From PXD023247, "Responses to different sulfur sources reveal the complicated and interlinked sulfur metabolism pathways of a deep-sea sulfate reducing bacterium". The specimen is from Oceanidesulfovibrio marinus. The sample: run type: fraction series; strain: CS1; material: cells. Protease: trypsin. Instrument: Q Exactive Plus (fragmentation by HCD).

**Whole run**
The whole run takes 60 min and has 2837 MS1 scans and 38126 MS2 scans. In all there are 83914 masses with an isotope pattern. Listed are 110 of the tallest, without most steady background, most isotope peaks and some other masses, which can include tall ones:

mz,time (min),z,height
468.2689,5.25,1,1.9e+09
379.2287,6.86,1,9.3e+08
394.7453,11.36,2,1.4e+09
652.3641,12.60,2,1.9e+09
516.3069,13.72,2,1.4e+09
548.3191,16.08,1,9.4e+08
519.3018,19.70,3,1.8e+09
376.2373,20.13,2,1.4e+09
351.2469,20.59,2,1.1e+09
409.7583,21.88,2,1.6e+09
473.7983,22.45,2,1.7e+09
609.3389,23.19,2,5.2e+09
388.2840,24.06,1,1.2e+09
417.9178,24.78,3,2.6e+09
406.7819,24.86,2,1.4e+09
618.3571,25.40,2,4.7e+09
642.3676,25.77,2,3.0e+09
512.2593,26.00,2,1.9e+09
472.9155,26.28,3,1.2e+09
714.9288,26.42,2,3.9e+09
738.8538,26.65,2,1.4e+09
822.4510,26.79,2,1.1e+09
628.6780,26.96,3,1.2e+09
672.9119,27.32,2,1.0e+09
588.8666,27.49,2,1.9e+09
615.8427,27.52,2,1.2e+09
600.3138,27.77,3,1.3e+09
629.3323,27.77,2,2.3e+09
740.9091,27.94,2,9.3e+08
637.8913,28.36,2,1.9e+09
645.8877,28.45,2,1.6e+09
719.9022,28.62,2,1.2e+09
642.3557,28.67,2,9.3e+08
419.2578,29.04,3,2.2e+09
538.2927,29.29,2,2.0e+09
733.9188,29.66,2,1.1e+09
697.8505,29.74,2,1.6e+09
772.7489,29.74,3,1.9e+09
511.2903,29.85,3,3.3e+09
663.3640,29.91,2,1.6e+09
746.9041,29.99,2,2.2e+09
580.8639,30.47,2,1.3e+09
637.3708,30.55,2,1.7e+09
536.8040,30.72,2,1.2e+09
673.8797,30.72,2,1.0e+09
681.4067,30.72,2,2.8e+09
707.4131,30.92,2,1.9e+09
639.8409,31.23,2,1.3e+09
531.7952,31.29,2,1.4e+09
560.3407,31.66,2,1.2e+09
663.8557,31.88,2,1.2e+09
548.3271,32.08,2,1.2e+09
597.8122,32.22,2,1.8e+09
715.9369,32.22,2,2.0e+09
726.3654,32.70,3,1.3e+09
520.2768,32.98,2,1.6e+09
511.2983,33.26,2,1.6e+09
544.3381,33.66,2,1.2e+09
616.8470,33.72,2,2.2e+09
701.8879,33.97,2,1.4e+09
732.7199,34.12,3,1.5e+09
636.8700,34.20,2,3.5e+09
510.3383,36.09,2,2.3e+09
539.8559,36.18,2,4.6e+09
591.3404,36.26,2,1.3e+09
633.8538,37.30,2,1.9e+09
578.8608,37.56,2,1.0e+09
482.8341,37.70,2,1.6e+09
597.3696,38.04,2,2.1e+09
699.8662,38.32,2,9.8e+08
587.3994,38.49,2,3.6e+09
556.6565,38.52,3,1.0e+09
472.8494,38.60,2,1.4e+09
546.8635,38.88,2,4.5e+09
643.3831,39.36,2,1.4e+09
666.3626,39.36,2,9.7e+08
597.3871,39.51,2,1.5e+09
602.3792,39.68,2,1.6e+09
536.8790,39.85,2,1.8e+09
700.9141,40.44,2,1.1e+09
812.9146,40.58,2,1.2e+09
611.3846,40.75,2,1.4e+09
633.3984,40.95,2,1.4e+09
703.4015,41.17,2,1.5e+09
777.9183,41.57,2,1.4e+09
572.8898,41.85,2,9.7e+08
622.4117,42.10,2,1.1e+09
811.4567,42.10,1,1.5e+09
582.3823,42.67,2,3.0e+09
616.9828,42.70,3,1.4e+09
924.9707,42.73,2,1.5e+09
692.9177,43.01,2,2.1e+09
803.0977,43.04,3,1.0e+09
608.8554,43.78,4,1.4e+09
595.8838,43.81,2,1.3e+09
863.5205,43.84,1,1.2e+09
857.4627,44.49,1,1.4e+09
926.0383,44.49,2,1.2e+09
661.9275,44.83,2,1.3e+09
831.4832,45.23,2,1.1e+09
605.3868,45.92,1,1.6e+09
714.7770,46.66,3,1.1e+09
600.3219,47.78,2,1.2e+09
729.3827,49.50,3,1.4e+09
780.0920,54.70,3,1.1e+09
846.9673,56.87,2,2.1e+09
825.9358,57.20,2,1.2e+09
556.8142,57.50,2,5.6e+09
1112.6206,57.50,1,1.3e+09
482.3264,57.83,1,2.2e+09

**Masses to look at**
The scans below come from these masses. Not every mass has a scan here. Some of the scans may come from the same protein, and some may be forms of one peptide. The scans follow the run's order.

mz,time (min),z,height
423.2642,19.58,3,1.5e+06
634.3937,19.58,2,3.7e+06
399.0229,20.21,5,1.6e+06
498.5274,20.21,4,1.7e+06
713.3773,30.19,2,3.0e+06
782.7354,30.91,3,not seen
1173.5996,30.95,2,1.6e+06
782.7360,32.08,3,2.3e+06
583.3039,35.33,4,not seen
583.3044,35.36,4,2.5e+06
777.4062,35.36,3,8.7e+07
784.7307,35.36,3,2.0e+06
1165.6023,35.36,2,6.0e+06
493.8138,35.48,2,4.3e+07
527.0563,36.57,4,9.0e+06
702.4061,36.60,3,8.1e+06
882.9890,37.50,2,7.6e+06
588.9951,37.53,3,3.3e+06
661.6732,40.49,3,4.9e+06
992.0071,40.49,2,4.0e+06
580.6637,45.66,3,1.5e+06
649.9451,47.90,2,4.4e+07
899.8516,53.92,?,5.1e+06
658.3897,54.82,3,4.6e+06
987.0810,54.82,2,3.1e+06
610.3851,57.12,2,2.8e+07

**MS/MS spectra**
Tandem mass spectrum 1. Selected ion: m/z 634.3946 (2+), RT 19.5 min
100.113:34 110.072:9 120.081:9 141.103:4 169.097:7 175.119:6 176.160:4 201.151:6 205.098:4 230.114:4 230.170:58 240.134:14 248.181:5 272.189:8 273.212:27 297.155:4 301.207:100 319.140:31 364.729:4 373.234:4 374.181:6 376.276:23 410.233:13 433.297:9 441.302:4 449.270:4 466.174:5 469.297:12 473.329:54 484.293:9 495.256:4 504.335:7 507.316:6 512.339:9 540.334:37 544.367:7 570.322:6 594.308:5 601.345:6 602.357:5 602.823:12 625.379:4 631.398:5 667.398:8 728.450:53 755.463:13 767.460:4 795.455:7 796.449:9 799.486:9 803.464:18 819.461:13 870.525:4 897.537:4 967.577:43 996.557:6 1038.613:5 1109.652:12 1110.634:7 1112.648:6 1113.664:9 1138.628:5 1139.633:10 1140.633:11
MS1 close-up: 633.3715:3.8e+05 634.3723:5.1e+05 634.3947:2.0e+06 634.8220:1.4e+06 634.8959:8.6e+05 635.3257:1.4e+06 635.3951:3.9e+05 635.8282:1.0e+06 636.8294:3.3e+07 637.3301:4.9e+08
Labelled peaks: y1 376.276, y2 473.329, y3 544.367, y4 631.398, y5 728.450, y5^2+ 364.729, y6 799.486, y7 870.525, y8 967.577, y8^2+ 484.293, b1 301.207, b3 469.297, b4 540.334, b7 795.455, a1 273.212, a3 441.302, a4 512.339, a7 767.460, internal PA-28 141.103, internal PA 169.097, internal PAA 240.134, internal PAAPSA 495.256, cleaved tag 230.170
Possible sequences:
#1 [TMT6plex]-APAAPSAPK[TMT6plex] | confident, 99%
Source protein: Flagellar export chaperone FliS (fliS, A0A6P1ZKD5)

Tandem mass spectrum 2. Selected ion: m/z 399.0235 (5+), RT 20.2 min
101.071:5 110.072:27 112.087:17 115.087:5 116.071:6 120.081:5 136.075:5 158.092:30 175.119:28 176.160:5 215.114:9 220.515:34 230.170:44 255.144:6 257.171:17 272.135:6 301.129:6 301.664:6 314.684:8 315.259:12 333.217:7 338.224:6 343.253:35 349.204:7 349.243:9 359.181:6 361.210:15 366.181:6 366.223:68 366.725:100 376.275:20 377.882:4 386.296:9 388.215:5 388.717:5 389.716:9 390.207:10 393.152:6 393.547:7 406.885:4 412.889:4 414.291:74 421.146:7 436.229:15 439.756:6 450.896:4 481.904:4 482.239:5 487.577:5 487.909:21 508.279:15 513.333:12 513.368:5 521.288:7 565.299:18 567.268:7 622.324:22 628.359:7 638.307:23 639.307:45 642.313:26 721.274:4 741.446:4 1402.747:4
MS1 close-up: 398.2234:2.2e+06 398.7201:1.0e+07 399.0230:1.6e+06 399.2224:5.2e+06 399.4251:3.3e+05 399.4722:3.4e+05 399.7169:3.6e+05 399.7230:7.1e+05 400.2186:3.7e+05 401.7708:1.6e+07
Labelled peaks: y1 376.275, y2 513.333, y2^2+ 257.171, y3 628.359, y3^2+ 314.684, y4 741.446, y5^2+ 439.756, y6^2+ 521.288, y7^3+ 393.547, y9^3+ 450.896, b1 343.253, b2 414.291, a1 315.259, a2 386.296, imm Q 101.071, imm H 110.072, imm Y 136.075, cleaved tag 230.170
Possible sequences:
#1 [TMT6plex]-IAVQDGHYHIDHK[TMT6plex] | confident, 99%
Source protein: PEGA domain-containing protein (E8L03_03875, A0ABX6NKT9)

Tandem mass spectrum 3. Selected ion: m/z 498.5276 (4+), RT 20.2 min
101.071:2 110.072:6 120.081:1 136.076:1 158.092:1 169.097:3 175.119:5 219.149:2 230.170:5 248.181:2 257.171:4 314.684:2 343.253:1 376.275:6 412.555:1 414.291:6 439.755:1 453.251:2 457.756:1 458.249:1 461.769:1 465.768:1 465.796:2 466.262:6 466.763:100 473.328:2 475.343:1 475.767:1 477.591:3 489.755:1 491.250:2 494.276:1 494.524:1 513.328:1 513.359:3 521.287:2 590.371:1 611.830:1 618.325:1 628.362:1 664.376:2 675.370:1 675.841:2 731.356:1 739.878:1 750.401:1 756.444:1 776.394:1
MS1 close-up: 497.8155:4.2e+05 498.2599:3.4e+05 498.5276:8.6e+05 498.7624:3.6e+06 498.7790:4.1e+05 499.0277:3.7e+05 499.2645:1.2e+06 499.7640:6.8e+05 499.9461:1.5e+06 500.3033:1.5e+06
Same neutral mass as scan 2, in a different charge state and at about the same time. Shared peaks include that scan's b2, y1, y2, y2^2+, y3, y3^2+, y5^2+ and y6^2+.
Labelled peaks: y1 376.275, y2 513.328, y2^2+ 257.171, y3 628.362, y3^2+ 314.684, y5^2+ 439.755, y6^2+ 521.287, y8^2+ 618.325, y8^3+ 412.555, y9^2+ 675.841, b1 343.253, b2 414.291, b3 513.359, b5 756.444, b7^2+ 475.767, b11^2+ 739.878, b7-18^2+ 466.763, imm Q 101.071, imm H 110.072, imm Y 136.076, cleaved tag 230.170
Possible sequences:
#1 [TMT6plex]-IAVQDGHYHIDHK[TMT6plex] | confident, 99%
Source protein: PEGA domain-containing protein (E8L03_03875, A0ABX6NKT9)

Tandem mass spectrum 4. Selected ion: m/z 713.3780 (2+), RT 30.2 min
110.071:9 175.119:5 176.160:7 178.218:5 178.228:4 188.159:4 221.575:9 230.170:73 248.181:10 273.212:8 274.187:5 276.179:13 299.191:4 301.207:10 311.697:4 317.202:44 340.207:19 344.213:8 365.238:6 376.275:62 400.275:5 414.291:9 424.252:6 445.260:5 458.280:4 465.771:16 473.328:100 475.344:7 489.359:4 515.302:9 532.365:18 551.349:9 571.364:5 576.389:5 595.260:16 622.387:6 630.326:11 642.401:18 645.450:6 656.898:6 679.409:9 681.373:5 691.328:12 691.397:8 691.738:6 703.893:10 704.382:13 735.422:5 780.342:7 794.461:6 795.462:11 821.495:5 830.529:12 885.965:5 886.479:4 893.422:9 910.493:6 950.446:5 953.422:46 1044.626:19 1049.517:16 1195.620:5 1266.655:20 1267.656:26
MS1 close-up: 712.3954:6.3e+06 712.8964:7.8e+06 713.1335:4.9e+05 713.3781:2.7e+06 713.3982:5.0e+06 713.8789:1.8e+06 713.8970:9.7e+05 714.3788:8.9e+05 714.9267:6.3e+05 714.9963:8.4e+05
Labelled peaks: y1 376.275, y2 473.328, y4 735.422, b1 344.213, b2 445.260, b4 691.328, b6 953.422, cleaved tag 230.170
Possible sequences:
#1 [TMT6plex]-NTMDFDPK[TMT6plex] | confident, 98%
Source protein: PEGA domain-containing protein (E8L03_03875, A0ABX6NKT9)

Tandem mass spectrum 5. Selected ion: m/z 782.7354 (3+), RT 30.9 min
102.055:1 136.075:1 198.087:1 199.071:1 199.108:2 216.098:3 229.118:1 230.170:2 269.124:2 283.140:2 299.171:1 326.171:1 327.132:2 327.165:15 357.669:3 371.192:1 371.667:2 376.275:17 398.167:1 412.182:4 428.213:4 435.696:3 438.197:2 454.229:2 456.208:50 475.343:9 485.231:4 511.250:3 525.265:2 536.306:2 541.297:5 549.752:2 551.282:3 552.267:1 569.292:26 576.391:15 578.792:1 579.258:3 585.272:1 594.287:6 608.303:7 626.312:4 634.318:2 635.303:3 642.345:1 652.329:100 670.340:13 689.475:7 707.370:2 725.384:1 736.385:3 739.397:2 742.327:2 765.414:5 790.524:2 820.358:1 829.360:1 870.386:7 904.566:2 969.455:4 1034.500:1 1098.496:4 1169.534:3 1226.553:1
Labelled peaks: y1 376.275, y2 475.343, y3 576.391, y4 689.475, y5 790.524, y6 904.566, b3 579.258, b4 742.327, b5 870.386, b6 969.455, b7 1098.496, b8 1169.534, b9 1226.553, b7-64 1034.500, imm E 102.055, imm Y 136.075, cleaved tag 230.170
Possible sequences:
#1 [TMT6plex]-SM[Oxidation]DYQVEAGSENTLTVK[TMT6plex] | confident, 99%
Source protein: PEGA domain-containing protein (E8L03_03875, A0ABX6NKT9)

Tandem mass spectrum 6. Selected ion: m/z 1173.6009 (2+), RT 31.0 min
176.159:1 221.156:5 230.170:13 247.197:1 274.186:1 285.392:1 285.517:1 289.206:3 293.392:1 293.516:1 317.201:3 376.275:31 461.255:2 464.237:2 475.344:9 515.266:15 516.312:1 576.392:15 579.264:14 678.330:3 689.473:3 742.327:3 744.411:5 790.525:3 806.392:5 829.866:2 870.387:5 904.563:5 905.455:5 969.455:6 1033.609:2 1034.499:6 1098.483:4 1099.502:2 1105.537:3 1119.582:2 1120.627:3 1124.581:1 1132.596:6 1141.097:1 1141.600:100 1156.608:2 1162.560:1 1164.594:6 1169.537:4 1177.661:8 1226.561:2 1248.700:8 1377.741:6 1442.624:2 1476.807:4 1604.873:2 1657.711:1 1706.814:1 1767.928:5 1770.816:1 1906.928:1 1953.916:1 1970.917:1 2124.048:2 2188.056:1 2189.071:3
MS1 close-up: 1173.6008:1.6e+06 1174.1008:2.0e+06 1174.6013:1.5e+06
Same neutral mass as scan 5, at another charge and at about the same time. The peaks in common include that scan's b8, b9, y1, y2, y3, y4, y5 and y6.
Labelled peaks: y1 376.275, y2 475.344, y3 576.392, y4 689.473, y5 790.525, y6 904.563, y7 1033.609, y9 1177.661, y10 1248.700, y11 1377.741, y12 1476.807, y13 1604.873, y14 1767.928, b1 317.201, b2 464.237, b3 579.264, b4 742.327, b5 870.387, b6 969.455, b8 1169.537, b9 1226.561, b11 1442.624, b13 1657.711, b14 1770.816, b16 1970.917, b3-64 515.266, b4-64 678.330, b5-64 806.392, b6-64 905.455, b7-64 1034.499, b8-64 1105.537, b9-64 1162.560, b14-64 1706.814, b16-64 1906.928, a1 289.206, parent-64^2+ 1141.600, parent-18^2+ 1164.594, cleaved tag 230.170
Possible sequences:
#1 [TMT6plex]-SM[Oxidation]DYQVEAGSENTLTVK[TMT6plex] | confident, 99%
Source protein: PEGA domain-containing protein (E8L03_03875, A0ABX6NKT9)

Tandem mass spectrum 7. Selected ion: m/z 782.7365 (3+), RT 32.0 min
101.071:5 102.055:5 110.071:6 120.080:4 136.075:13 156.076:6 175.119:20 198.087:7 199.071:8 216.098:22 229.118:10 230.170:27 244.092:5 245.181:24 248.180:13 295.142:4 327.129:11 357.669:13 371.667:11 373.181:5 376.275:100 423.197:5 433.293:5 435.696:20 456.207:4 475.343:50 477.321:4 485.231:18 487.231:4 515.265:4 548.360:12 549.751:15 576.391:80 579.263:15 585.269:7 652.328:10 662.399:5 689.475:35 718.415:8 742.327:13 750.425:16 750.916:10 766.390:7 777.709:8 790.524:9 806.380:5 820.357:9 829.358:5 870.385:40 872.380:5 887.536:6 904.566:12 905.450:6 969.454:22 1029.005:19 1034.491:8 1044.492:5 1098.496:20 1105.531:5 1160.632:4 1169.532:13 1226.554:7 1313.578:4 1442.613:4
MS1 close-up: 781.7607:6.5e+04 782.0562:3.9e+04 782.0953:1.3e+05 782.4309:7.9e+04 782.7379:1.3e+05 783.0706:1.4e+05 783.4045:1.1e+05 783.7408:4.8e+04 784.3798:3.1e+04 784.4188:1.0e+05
The same neutral mass as scan 6, in a different charge state. Recurring here: scan 6's b8, b9, y1, y2, y3, y4, y5 and y6.
Labelled peaks: y1 376.275, y2 475.343, y3 576.391, y4 689.475, y5 790.524, y6 904.566, b3 579.263, b4 742.327, b5 870.385, b6 969.454, b7 1098.496, b8 1169.532, b9 1226.554, b10 1313.578, y6-17 887.536, y9-17 1160.632, b3-64 515.265, b6-64 905.450, b7-64 1034.491, b8-64 1105.531, internal NT-18 198.087, internal NT 216.098, internal VE 229.118, internal EN 244.092, imm Q 101.071, imm E 102.055, imm Y 136.075, cleaved tag 230.170
Possible sequences:
#1 [TMT6plex]-SM[Oxidation]DYQVEAGSENTLTVK[TMT6plex] | confident, 99%
Source protein: PEGA domain-containing protein (E8L03_03875, A0ABX6NKT9)

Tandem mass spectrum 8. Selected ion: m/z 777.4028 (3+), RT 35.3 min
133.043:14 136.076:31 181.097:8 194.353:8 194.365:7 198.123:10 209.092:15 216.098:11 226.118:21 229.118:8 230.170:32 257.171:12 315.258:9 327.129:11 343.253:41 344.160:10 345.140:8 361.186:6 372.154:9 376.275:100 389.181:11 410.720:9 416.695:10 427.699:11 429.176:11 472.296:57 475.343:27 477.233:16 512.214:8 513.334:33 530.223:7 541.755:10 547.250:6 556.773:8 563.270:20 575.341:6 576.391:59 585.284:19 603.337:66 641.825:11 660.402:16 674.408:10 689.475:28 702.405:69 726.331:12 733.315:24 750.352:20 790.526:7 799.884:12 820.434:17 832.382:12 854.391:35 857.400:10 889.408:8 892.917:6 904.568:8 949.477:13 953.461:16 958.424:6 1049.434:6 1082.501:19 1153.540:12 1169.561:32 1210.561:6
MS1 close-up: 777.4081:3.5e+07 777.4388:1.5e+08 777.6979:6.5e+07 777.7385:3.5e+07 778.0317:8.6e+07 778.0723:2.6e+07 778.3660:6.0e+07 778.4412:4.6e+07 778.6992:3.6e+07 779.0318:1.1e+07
Compared with scan 5, this peptide measures about 16.00 Da lighter. Shared peaks include that scan's y1, y2, y3, y4, y5 and y6. Moved by the same mass: that scan's b3 to 563.270, b4 to 726.331, b5 to 854.391, b6 to 953.461, b7 to 1082.501.
Labelled peaks: y1 376.275, y2 475.343, y3 576.391, y4 689.475, y5 790.526, y6 904.568, b3 563.270, b4 726.331, b5 854.391, b6 953.461, b7 1082.501, b8 1153.540, b9 1210.561, internal AGS 216.098, internal ENT-18 327.129, internal ENT 345.140, imm Y 136.076, cleaved tag 230.170
Possible sequences:
#1 [TMT6plex]-SMDYQVEAGSENTLTVK[TMT6plex] | confident, 99%
Source protein: PEGA domain-containing protein (E8L03_03875, A0ABX6NKT9)

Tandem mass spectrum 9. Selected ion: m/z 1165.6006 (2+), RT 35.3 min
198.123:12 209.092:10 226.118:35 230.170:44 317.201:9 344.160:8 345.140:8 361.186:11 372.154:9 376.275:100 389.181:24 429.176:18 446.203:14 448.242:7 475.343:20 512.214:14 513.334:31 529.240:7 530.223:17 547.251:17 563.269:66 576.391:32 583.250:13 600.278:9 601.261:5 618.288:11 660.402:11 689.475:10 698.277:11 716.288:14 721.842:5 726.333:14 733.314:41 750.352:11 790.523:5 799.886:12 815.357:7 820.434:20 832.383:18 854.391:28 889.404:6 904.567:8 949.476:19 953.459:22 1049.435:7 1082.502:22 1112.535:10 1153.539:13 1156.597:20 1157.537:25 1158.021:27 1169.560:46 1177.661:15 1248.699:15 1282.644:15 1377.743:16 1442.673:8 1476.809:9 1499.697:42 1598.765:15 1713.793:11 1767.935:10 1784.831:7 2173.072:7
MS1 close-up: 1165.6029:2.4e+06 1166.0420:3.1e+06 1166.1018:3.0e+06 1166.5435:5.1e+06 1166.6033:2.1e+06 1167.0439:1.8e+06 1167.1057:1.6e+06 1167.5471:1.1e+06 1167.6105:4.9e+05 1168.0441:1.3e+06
Same neutral mass as scan 8, at another charge and at about the same time. Recurring here: that scan's b7, b8, y1, y2, y3, y4, y5 and y6.
Labelled peaks: y1 376.275, y2 475.343, y3 576.391, y4 689.475, y5 790.523, y6 904.567, y9 1177.661, y10 1248.699, y11 1377.743, y12 1476.809, y14 1767.935, b1 317.201, b2 448.242, b3 563.269, b4 726.333, b5 854.391, b6 953.459, b7 1082.502, b8 1153.539, parent-18^2+ 1156.597, internal ENT 345.140, cleaved tag 230.170
Possible sequences:
#1 [TMT6plex]-SMDYQVEAGSENTLTVK[TMT6plex] | confident, 99%
Source protein: PEGA domain-containing protein (E8L03_03875, A0ABX6NKT9)

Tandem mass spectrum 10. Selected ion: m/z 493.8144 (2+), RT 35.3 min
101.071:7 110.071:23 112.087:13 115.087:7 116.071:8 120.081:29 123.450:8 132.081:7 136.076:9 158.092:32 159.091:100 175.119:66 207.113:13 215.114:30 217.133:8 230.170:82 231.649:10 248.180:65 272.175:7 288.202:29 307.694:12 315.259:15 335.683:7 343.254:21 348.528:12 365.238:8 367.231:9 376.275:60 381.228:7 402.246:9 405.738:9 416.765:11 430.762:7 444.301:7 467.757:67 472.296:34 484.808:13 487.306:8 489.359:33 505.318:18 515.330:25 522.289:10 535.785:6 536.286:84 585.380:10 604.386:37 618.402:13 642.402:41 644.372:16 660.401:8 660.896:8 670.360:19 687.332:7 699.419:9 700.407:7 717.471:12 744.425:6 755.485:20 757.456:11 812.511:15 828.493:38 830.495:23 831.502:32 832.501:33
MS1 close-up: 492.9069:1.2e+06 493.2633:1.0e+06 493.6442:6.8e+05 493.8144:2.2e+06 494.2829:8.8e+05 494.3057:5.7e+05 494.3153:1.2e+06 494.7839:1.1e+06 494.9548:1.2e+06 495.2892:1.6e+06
Labelled peaks: y1 175.119, y4 402.246, y5 515.330, y6 644.372, b1 343.254, b2 472.296, b3 585.380, b4 642.402, b5 755.485, b6 812.511, y1-17 158.092, y2-17 215.114, a1 315.259, a2 444.301, parent-18^2+ 484.808, imm R-17 112.087, cleaved tag 230.170
Possible sequences:
#1 [TMT6plex]-LEIGLGR | confident, 99%
Source protein: SsrA-binding protein (smpB, A0A6P1ZKS2)

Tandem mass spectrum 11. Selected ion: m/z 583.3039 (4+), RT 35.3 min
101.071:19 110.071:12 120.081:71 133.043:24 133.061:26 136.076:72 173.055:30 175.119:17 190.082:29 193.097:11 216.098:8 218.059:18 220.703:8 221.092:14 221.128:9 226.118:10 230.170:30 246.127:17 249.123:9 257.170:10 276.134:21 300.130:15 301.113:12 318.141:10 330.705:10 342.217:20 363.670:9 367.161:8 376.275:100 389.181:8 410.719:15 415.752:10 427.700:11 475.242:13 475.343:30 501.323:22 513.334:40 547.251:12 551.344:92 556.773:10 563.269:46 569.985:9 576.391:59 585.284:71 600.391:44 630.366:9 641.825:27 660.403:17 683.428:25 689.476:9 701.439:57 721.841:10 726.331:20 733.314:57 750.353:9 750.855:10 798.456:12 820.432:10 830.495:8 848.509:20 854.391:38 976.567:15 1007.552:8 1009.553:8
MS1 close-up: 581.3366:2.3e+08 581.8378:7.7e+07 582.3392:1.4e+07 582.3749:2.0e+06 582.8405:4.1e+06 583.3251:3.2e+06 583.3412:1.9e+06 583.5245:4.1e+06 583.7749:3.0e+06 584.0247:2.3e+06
The same neutral mass as scan 8, at another charge and at about the same time. The peaks in common include scan 8's b3, b4, b5, y1, y2, y3 and y4.
Labelled peaks: y1 376.275, y2 475.343, y3 576.391, y4 689.476, b3 563.269, b4 726.331, b5 854.391, internal AGS 216.098, imm Q 101.071, imm Y 136.076, cleaved tag 230.170
Possible sequences:
#1 [TMT6plex]-SMDYQVEAGSENTLTVK[TMT6plex] | fairly confident, 90%
Source protein: PEGA domain-containing protein (E8L03_03875, A0ABX6NKT9)

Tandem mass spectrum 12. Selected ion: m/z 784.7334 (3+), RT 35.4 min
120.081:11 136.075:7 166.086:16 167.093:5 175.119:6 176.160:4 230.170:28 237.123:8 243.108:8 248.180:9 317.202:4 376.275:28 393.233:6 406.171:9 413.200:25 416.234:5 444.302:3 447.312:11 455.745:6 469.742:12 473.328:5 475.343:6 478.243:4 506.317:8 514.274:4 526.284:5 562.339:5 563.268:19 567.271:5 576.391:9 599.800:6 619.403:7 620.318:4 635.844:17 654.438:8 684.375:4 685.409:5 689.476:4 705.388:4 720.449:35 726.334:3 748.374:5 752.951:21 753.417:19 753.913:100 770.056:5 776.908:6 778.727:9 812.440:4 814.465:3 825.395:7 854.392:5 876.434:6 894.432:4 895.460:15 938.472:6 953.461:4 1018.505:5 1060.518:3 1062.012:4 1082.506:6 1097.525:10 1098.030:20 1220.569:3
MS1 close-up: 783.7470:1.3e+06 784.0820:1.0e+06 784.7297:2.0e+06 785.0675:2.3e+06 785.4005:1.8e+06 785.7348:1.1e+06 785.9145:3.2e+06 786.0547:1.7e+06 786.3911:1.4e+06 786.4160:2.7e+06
Relative to scan 9, the neutral mass is about 21.99 Da heavier. Shared peaks include that scan's b4, b5, b6, b7, y1, y2, y3 and y4.
Labelled peaks: y1 376.275, y2 475.343, y3 576.391, y4 689.476, y10^2+ 635.844, y14^2+ 895.460, b1 317.202, b3 563.268, b4 726.334, b5 854.392, b6 953.461, b7 1082.506, parent-18^3+ 778.727, imm Y 136.075, cleaved tag 230.170
Possible sequences:
#1 [TMT6plex]-SMDYQVEAGSENTLTVK[TMT6plex] + a sodium ion in place of a proton (+21.982 Da) (site open) | fairly confident, 90%
Source protein: PEGA domain-containing protein (E8L03_03875, A0ABX6NKT9)

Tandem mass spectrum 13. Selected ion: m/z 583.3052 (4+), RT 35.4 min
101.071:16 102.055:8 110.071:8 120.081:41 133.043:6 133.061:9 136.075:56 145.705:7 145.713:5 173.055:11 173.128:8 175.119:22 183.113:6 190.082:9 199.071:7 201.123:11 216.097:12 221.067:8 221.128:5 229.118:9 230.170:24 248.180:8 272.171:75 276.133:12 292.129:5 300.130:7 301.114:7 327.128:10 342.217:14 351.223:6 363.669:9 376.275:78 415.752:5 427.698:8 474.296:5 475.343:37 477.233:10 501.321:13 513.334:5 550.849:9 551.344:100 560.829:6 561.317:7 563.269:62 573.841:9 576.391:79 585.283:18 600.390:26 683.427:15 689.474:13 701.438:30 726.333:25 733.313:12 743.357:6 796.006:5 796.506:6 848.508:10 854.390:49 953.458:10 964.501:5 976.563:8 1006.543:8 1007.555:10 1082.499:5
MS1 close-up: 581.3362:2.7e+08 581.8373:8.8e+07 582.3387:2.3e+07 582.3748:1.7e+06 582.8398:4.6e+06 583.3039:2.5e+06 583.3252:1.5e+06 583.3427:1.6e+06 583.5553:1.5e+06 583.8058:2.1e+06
Same neutral mass as scan 9, in a different charge state and at about the same time. Recurring here: that scan's b4, b5, b6, b7, y1, y2, y3 and y4.
Labelled peaks: y1 376.275, y2 475.343, y3 576.391, y4 689.474, b3 563.269, b4 726.333, b5 854.390, b6 953.458, b7 1082.499, internal AGS 216.097, imm Q 101.071, imm E 102.055, imm Y 136.075, cleaved tag 230.170
Possible sequences:
#1 [TMT6plex]-SMDYQVEAGSENTLTVK[TMT6plex] | confident, 99%
Source protein: PEGA domain-containing protein (E8L03_03875, A0ABX6NKT9)

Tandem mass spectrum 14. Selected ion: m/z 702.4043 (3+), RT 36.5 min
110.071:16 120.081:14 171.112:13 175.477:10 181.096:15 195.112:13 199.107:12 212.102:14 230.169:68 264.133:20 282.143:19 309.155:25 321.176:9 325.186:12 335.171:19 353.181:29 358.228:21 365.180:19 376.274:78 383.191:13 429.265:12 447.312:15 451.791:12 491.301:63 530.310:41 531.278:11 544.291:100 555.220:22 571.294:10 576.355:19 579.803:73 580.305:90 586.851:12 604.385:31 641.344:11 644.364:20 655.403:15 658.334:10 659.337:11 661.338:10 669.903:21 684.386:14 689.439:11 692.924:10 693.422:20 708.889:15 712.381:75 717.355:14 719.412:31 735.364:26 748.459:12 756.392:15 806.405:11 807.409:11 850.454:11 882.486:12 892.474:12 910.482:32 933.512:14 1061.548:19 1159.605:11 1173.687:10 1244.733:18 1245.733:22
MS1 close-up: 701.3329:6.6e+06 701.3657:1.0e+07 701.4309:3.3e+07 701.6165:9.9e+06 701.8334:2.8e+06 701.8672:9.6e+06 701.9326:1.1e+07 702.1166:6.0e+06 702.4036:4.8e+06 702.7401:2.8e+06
Labelled peaks: y1 376.274, y2 447.312, y3 576.355, y4 689.439, y6 933.512, b7^2+ 530.310, b8^2+ 586.851, b9^2+ 644.364, b10^2+ 708.889, y8-17^2+ 579.803, imm H 110.071, cleaved tag 230.169, y8-17^2+ isotope 580.305
Possible sequences:
#1 [TMT6plex]-LLLHSHEIDELEAK[TMT6plex] | confident, 99%
Source protein: SsrA-binding protein (smpB, A0A6P1ZKS2)
Likely co-fragmented peptide: [TMT6plex]-QADPAPTPPSTPPSAPPNMDLDK[TMT6plex]/4 at m/z 701.37, with b2 429.265, y2 491.301, b3 544.291, y3 604.385, b4 641.344, b5 712.381, y4 719.412, y5 850.454, b7 910.482, y7 1061.548

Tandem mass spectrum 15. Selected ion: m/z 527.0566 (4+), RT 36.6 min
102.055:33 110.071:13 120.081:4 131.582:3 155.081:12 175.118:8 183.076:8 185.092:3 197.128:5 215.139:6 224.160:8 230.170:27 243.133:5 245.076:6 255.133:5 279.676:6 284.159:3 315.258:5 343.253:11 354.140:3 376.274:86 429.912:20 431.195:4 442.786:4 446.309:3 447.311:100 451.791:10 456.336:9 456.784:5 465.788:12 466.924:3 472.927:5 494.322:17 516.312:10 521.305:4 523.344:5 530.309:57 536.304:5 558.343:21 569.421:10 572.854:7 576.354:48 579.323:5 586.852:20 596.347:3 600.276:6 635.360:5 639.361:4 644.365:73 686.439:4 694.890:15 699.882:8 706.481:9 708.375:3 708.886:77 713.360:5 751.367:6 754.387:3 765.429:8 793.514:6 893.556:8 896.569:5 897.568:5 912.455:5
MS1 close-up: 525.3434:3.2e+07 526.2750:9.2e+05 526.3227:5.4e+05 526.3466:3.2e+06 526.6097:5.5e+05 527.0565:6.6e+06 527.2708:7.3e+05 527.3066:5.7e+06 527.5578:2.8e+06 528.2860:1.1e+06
Same neutral mass as scan 14, in a different charge state and at about the same time. The peaks in common include scan 14's b7^2+, b8^2+, b9^2+, b10^2+, y1, y2 and y3.
Labelled peaks: y1 376.274, y2 447.311, y2^2+ 224.160, y3 576.354, b1 343.253, b2 456.336, b3 569.421, b4 706.481, b5 793.514, b6^2+ 465.788, b7^2+ 530.309, b8^2+ 586.852, b9^2+ 644.365, b9^3+ 429.912, b10^2+ 708.886, b10^3+ 472.927, b11^2+ 765.429, y3-18 558.343, y3-18^2+ 279.676, b6-18^2+ 456.784, b7-18^2+ 521.305, b9-18^2+ 635.360, b10-18^2+ 699.882, a1 315.258, internal EI-28 215.139, internal EI 243.133, internal DE 245.076, internal SHE 354.140, imm E 102.055, imm H 110.071, cleaved tag 230.170
Possible sequences:
#1 [TMT6plex]-LLLHSHEIDELEAK[TMT6plex] | confident, 99%
Source protein: SsrA-binding protein (smpB, A0A6P1ZKS2)

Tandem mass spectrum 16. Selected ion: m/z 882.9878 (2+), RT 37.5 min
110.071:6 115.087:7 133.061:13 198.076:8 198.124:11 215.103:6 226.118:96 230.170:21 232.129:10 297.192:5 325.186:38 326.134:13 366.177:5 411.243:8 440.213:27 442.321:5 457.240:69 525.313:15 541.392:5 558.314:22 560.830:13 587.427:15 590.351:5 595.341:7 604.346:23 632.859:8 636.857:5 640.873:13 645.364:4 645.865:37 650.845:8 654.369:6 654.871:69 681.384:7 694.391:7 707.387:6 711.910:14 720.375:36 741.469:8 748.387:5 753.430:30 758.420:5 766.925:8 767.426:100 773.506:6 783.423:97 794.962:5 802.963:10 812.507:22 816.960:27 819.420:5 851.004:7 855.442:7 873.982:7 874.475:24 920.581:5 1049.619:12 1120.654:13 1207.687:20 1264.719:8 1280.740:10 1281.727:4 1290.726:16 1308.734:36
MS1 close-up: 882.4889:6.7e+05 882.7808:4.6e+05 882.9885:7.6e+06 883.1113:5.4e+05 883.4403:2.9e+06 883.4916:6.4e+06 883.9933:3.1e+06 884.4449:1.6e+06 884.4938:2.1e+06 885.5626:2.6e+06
Labelled peaks: y1 133.061, y2 232.129, y4 457.240, b1 587.427, b2 773.506, b3 920.581, b4 1049.619, b5 1120.654, b5^2+ 560.830, b6 1207.687, b6^2+ 604.346, b7 1308.734, b7^2+ 654.871, b9^2+ 767.426, b10^2+ 816.960, y2-17 215.103, y4-17 440.213, b6-18^2+ 595.341, b7-18 1290.726, b7-18^2+ 645.865, b8-18^2+ 694.391, b9-18^2+ 758.420, a7 1280.740, parent-18^2+ 873.982, parent-17^2+ 874.475, internal PQ-28 198.124, internal PQ 226.118, internal PQV 325.186, cleaved tag 230.170
Possible sequences:
#1 [TMT6plex]-K[TMT6plex]WFEASTPQVN | confident, 99%
Source protein: PEGA domain-containing protein (E8L03_03875, A0ABX6NKT9)

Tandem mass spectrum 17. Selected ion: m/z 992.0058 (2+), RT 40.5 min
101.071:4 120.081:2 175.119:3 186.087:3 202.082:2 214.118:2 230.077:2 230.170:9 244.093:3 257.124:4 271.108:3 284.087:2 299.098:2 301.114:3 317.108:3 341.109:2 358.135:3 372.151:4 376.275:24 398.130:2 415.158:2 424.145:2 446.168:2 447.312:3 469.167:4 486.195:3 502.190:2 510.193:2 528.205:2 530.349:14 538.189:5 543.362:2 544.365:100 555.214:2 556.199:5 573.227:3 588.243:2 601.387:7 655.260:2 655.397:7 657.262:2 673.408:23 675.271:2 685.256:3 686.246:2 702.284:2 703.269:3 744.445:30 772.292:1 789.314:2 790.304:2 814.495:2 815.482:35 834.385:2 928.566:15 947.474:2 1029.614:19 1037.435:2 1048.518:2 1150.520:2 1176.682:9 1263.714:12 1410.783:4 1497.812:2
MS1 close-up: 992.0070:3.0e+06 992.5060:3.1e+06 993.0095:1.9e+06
Labelled peaks: y1 376.275, y2 447.312, y3 544.365, y4 673.408, y5 744.445, y6 815.482, y7 928.566, y8 1029.614, y9 1176.682, y10 1263.714, y11 1410.783, y12 1497.812, b3 257.124, b4 372.151, b5 486.195, b6 573.227, y4-18 655.397, y16-18^2+ 947.474, b5-17 469.167, b6-18 555.214, b6-17 556.199, b7-18 702.284, b7-17 703.269, b8-18 789.314, b8-17 790.304, b10-18 1037.435, b11-18 1150.520, a2 101.071, internal GQ 186.087, internal NS 202.082, internal DN 230.077, internal QD 244.093, internal DNS-18 299.098, internal GQD 301.114, internal DNS 317.108, internal QDN 358.135, internal GQDN 415.158, imm F 120.081, cleaved tag 230.170
Possible sequences:
#1 AGQDNSFSFTLAAEPAK[TMT6plex] | confident, 99%
Source protein: PEGA domain-containing protein (E8L03_03875, A0ABX6NKT9)

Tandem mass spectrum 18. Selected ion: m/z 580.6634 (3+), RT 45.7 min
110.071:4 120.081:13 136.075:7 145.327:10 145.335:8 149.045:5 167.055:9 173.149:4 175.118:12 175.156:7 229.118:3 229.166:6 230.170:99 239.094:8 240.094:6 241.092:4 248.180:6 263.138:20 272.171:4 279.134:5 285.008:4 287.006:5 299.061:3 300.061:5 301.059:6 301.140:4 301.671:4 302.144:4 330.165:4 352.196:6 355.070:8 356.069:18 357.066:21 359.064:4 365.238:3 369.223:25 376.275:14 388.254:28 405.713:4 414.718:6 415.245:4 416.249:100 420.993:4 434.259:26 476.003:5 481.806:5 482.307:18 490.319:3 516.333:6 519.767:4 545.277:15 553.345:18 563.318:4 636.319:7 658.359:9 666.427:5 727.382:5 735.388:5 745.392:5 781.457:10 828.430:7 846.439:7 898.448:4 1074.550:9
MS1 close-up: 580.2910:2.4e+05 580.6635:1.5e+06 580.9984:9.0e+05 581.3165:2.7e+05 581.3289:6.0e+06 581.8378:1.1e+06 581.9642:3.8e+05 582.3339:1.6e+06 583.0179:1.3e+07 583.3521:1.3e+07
Labelled peaks: y1 175.118, y2 272.171, y3 369.223, y4 482.307, y5 553.345, y6 666.427, y7 781.457, b3 545.277, b4 658.359, b5 745.392, b6 846.439, b8 1074.550, y3-17 352.196, b5-18 727.382, b6-18 828.430, internal TID 330.165, cleaved tag 230.170
Possible sequences:
#1 [TMT6plex]-AEDISTIDLAIPPR | confident, 99%
Source protein: Flagellar P-ring protein (flgI, A0ABX6NJ21)

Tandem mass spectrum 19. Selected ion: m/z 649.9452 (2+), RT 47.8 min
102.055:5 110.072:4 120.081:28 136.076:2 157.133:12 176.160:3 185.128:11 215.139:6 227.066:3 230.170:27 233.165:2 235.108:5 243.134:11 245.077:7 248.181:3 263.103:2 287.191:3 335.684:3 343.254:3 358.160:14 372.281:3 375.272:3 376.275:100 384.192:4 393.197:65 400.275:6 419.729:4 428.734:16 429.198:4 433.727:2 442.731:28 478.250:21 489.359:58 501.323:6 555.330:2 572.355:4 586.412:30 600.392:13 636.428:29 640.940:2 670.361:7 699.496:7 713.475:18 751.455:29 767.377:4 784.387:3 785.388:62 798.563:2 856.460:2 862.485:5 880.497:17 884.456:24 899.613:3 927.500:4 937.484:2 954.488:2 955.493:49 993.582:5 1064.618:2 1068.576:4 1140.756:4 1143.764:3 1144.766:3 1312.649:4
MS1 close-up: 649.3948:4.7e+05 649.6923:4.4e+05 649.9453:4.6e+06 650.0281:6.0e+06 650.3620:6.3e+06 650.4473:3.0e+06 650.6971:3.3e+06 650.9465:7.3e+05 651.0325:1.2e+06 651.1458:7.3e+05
Labelled peaks: y1 376.275, y2 489.359, y3 586.412, y4 699.496, y5 798.563, y6 899.613, b1 287.191, b2 400.275, b3 501.323, b4 600.392, b5 713.475, a2 372.281, parent-18^2+ 640.940, cleaved tag 230.170
Possible sequences:
#1 [TMT6plex]-GLTVIPLK[TMT6plex] | confident, 99%
Source protein: SsrA-binding protein (smpB, A0A6P1ZKS2)

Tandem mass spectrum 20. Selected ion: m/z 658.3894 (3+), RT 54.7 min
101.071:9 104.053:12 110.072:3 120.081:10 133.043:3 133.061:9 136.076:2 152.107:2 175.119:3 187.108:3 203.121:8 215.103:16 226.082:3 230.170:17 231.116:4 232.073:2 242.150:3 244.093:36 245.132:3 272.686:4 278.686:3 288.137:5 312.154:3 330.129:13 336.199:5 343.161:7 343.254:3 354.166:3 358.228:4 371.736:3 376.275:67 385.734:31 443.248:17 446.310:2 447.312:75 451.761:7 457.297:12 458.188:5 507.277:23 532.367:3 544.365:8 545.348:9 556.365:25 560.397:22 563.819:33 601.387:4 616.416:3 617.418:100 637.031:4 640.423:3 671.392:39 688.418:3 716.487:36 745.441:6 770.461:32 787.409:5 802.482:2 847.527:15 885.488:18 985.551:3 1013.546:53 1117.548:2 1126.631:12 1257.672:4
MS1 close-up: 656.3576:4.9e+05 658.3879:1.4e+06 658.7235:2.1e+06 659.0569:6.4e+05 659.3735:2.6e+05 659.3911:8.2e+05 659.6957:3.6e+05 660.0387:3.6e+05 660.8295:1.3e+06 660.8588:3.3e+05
Labelled peaks: y1 376.275, y2 447.312, y3 560.397, y4 617.418, y5 716.487, y6 847.527, b1 358.228, b2 457.297, b3 556.365, b4 671.392, b5 770.461, b6 885.488, b7 1013.546, b8 1126.631, b9 1257.672, a7 985.551, internal VD-28 187.108, internal MV-28 203.121, internal VD 215.103, internal MV 231.116, internal QL 242.150, internal DQ 244.093, internal LM 245.132, internal MVG 288.137, internal DVD 330.129, internal VDQ 343.161, internal DVDQ 458.188, imm Q 101.071, imm M 104.053, cleaved tag 230.170
Possible sequences:
#1 [TMT6plex]-QVVDVDQLMVGLAK[TMT6plex] | confident, 99%
Source protein: PEGA domain-containing protein (E8L03_03875, A0ABX6NKT9)

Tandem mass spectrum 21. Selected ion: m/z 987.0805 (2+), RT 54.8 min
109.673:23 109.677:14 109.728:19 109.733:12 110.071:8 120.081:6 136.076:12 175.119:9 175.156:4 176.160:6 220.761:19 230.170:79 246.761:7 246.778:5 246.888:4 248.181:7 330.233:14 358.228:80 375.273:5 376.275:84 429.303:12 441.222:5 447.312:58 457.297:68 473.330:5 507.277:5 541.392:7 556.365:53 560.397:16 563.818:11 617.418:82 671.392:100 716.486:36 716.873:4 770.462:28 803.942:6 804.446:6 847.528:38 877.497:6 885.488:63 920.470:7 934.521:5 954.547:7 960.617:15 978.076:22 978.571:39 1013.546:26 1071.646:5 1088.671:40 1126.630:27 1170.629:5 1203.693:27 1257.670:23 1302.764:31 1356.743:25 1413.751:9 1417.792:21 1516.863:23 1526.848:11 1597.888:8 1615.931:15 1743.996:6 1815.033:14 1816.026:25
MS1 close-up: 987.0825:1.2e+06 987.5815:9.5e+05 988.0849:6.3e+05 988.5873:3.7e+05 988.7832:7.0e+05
The same neutral mass as scan 20, in a different charge state and at about the same time. Shared peaks include that scan's b8, b9, y1, y2, y3, y4, y5 and y6.
Labelled peaks: y1 376.275, y2 447.312, y3 560.397, y4 617.418, y5 716.486, y6 847.528, y7 960.617, y8 1088.671, y9 1203.693, y10 1302.764, y11 1417.792, y12 1516.863, y13 1615.931, b1 358.228, b2 457.297, b3 556.365, b4 671.392, b5 770.462, b6 885.488, b7 1013.546, b8 1126.630, b9 1257.670, b10 1356.743, b11 1413.751, b12 1526.848, b13 1597.888, y8-17 1071.646, a1 330.233, a2 429.303, parent-18^2+ 978.076, parent-17^2+ 978.571, cleaved tag 230.170
Possible sequences:
#1 [TMT6plex]-QVVDVDQLMVGLAK[TMT6plex] | confident, 99%
Source protein: PEGA domain-containing protein (E8L03_03875, A0ABX6NKT9)

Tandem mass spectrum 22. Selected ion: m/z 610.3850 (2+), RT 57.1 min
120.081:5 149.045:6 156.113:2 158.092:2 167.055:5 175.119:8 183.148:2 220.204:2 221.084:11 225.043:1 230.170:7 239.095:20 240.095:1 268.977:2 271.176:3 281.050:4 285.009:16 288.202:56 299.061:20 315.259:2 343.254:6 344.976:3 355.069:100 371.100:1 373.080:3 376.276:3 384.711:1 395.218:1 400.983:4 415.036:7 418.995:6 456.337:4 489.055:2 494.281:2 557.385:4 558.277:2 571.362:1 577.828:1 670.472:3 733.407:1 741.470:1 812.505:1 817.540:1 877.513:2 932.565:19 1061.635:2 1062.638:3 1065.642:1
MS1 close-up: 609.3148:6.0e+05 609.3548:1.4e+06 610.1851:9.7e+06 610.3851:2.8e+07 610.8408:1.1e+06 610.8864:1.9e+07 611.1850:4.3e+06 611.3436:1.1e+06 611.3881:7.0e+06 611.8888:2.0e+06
Labelled peaks: y1 175.119, y2 288.202, y7 877.513, b1 343.254, b2 456.337, b3 557.385, b4 670.472, b5 817.540, b6 932.565, y1-17 158.092, y2-17 271.176, a1 315.259, imm F 120.081, cleaved tag 230.170
Possible sequences:
#1 [TMT6plex]-LLTIFDLR | confident, 99%
Source protein: Uncharacterized protein (DQK91_10830, A0A6P1ZG22)

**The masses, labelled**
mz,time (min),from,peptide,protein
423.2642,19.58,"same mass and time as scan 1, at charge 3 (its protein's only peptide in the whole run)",[TMT6plex]-APAAPSAPK[TMT6plex],fliS (rests on one peptide)
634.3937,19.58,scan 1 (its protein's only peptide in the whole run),[TMT6plex]-APAAPSAPK[TMT6plex],fliS (rests on one peptide)
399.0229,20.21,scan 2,[TMT6plex]-IAVQDGHYHIDHK[TMT6plex],PEGA domain-containing protein (A0ABX6NKT9)
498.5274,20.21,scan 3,[TMT6plex]-IAVQDGHYHIDHK[TMT6plex],PEGA domain-containing protein (A0ABX6NKT9)
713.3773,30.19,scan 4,[TMT6plex]-NTMDFDPK[TMT6plex],PEGA domain-containing protein (A0ABX6NKT9)
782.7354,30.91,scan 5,[TMT6plex]-SM[Oxidation]DYQVEAGSENTLTVK[TMT6plex],PEGA domain-containing protein (A0ABX6NKT9)
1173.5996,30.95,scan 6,[TMT6plex]-SM[Oxidation]DYQVEAGSENTLTVK[TMT6plex],PEGA domain-containing protein (A0ABX6NKT9)
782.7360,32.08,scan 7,[TMT6plex]-SM[Oxidation]DYQVEAGSENTLTVK[TMT6plex],PEGA domain-containing protein (A0ABX6NKT9)
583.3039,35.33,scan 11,[TMT6plex]-SMDYQVEAGSENTLTVK[TMT6plex],PEGA domain-containing protein (A0ABX6NKT9)
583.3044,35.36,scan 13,[TMT6plex]-SMDYQVEAGSENTLTVK[TMT6plex],PEGA domain-containing protein (A0ABX6NKT9)
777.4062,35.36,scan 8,[TMT6plex]-SMDYQVEAGSENTLTVK[TMT6plex],PEGA domain-containing protein (A0ABX6NKT9)
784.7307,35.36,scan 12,[TMT6plex]-SMDYQVEAGSENTLTVK[TMT6plex] with a sodium ion in place of a proton (+21.982 Da); the site is not settled,PEGA domain-containing protein (A0ABX6NKT9)
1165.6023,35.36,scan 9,[TMT6plex]-SMDYQVEAGSENTLTVK[TMT6plex],PEGA domain-containing protein (A0ABX6NKT9)
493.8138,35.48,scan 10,[TMT6plex]-LEIGLGR,smpB
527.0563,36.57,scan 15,[TMT6plex]-LLLHSHEIDELEAK[TMT6plex],smpB
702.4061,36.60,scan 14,[TMT6plex]-LLLHSHEIDELEAK[TMT6plex],smpB
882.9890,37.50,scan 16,[TMT6plex]-K[TMT6plex]WFEASTPQVN,PEGA domain-containing protein (A0ABX6NKT9)
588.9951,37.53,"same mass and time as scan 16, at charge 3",[TMT6plex]-K[TMT6plex]WFEASTPQVN,PEGA domain-containing protein (A0ABX6NKT9)
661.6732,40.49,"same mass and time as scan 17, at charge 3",AGQDNSFSFTLAAEPAK[TMT6plex],PEGA domain-containing protein (A0ABX6NKT9)
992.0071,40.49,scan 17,AGQDNSFSFTLAAEPAK[TMT6plex],PEGA domain-containing protein (A0ABX6NKT9)
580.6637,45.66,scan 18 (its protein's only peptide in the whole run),[TMT6plex]-AEDISTIDLAIPPR,flgI (rests on one peptide)
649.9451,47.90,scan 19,[TMT6plex]-GLTVIPLK[TMT6plex],smpB
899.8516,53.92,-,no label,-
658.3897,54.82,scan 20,[TMT6plex]-QVVDVDQLMVGLAK[TMT6plex],PEGA domain-containing protein (A0ABX6NKT9)
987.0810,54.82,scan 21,[TMT6plex]-QVVDVDQLMVGLAK[TMT6plex],PEGA domain-containing protein (A0ABX6NKT9)
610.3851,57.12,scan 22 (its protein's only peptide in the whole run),[TMT6plex]-LLTIFDLR,Uncharacterized protein (A0A6P1ZG22) (rests on one peptide)

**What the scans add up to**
- Scans 2, 3, 4, 5, 6, 7, 8, 9, 11, 12, 13, 16, 17, 20 and 21: 6 peptides of PEGA domain-containing protein (E8L03_03875, A0ABX6NKT9). These scans cover residues 28-44, 109-125, 159-182, 192-199 and 314-327 of its 327 residues.
- Scans 10, 14, 15 and 19: 3 peptides of SsrA-binding protein (smpB, A0A6P1ZKS2). These scans cover residues 91-104, 109-116 and 126-132 of its 157 residues.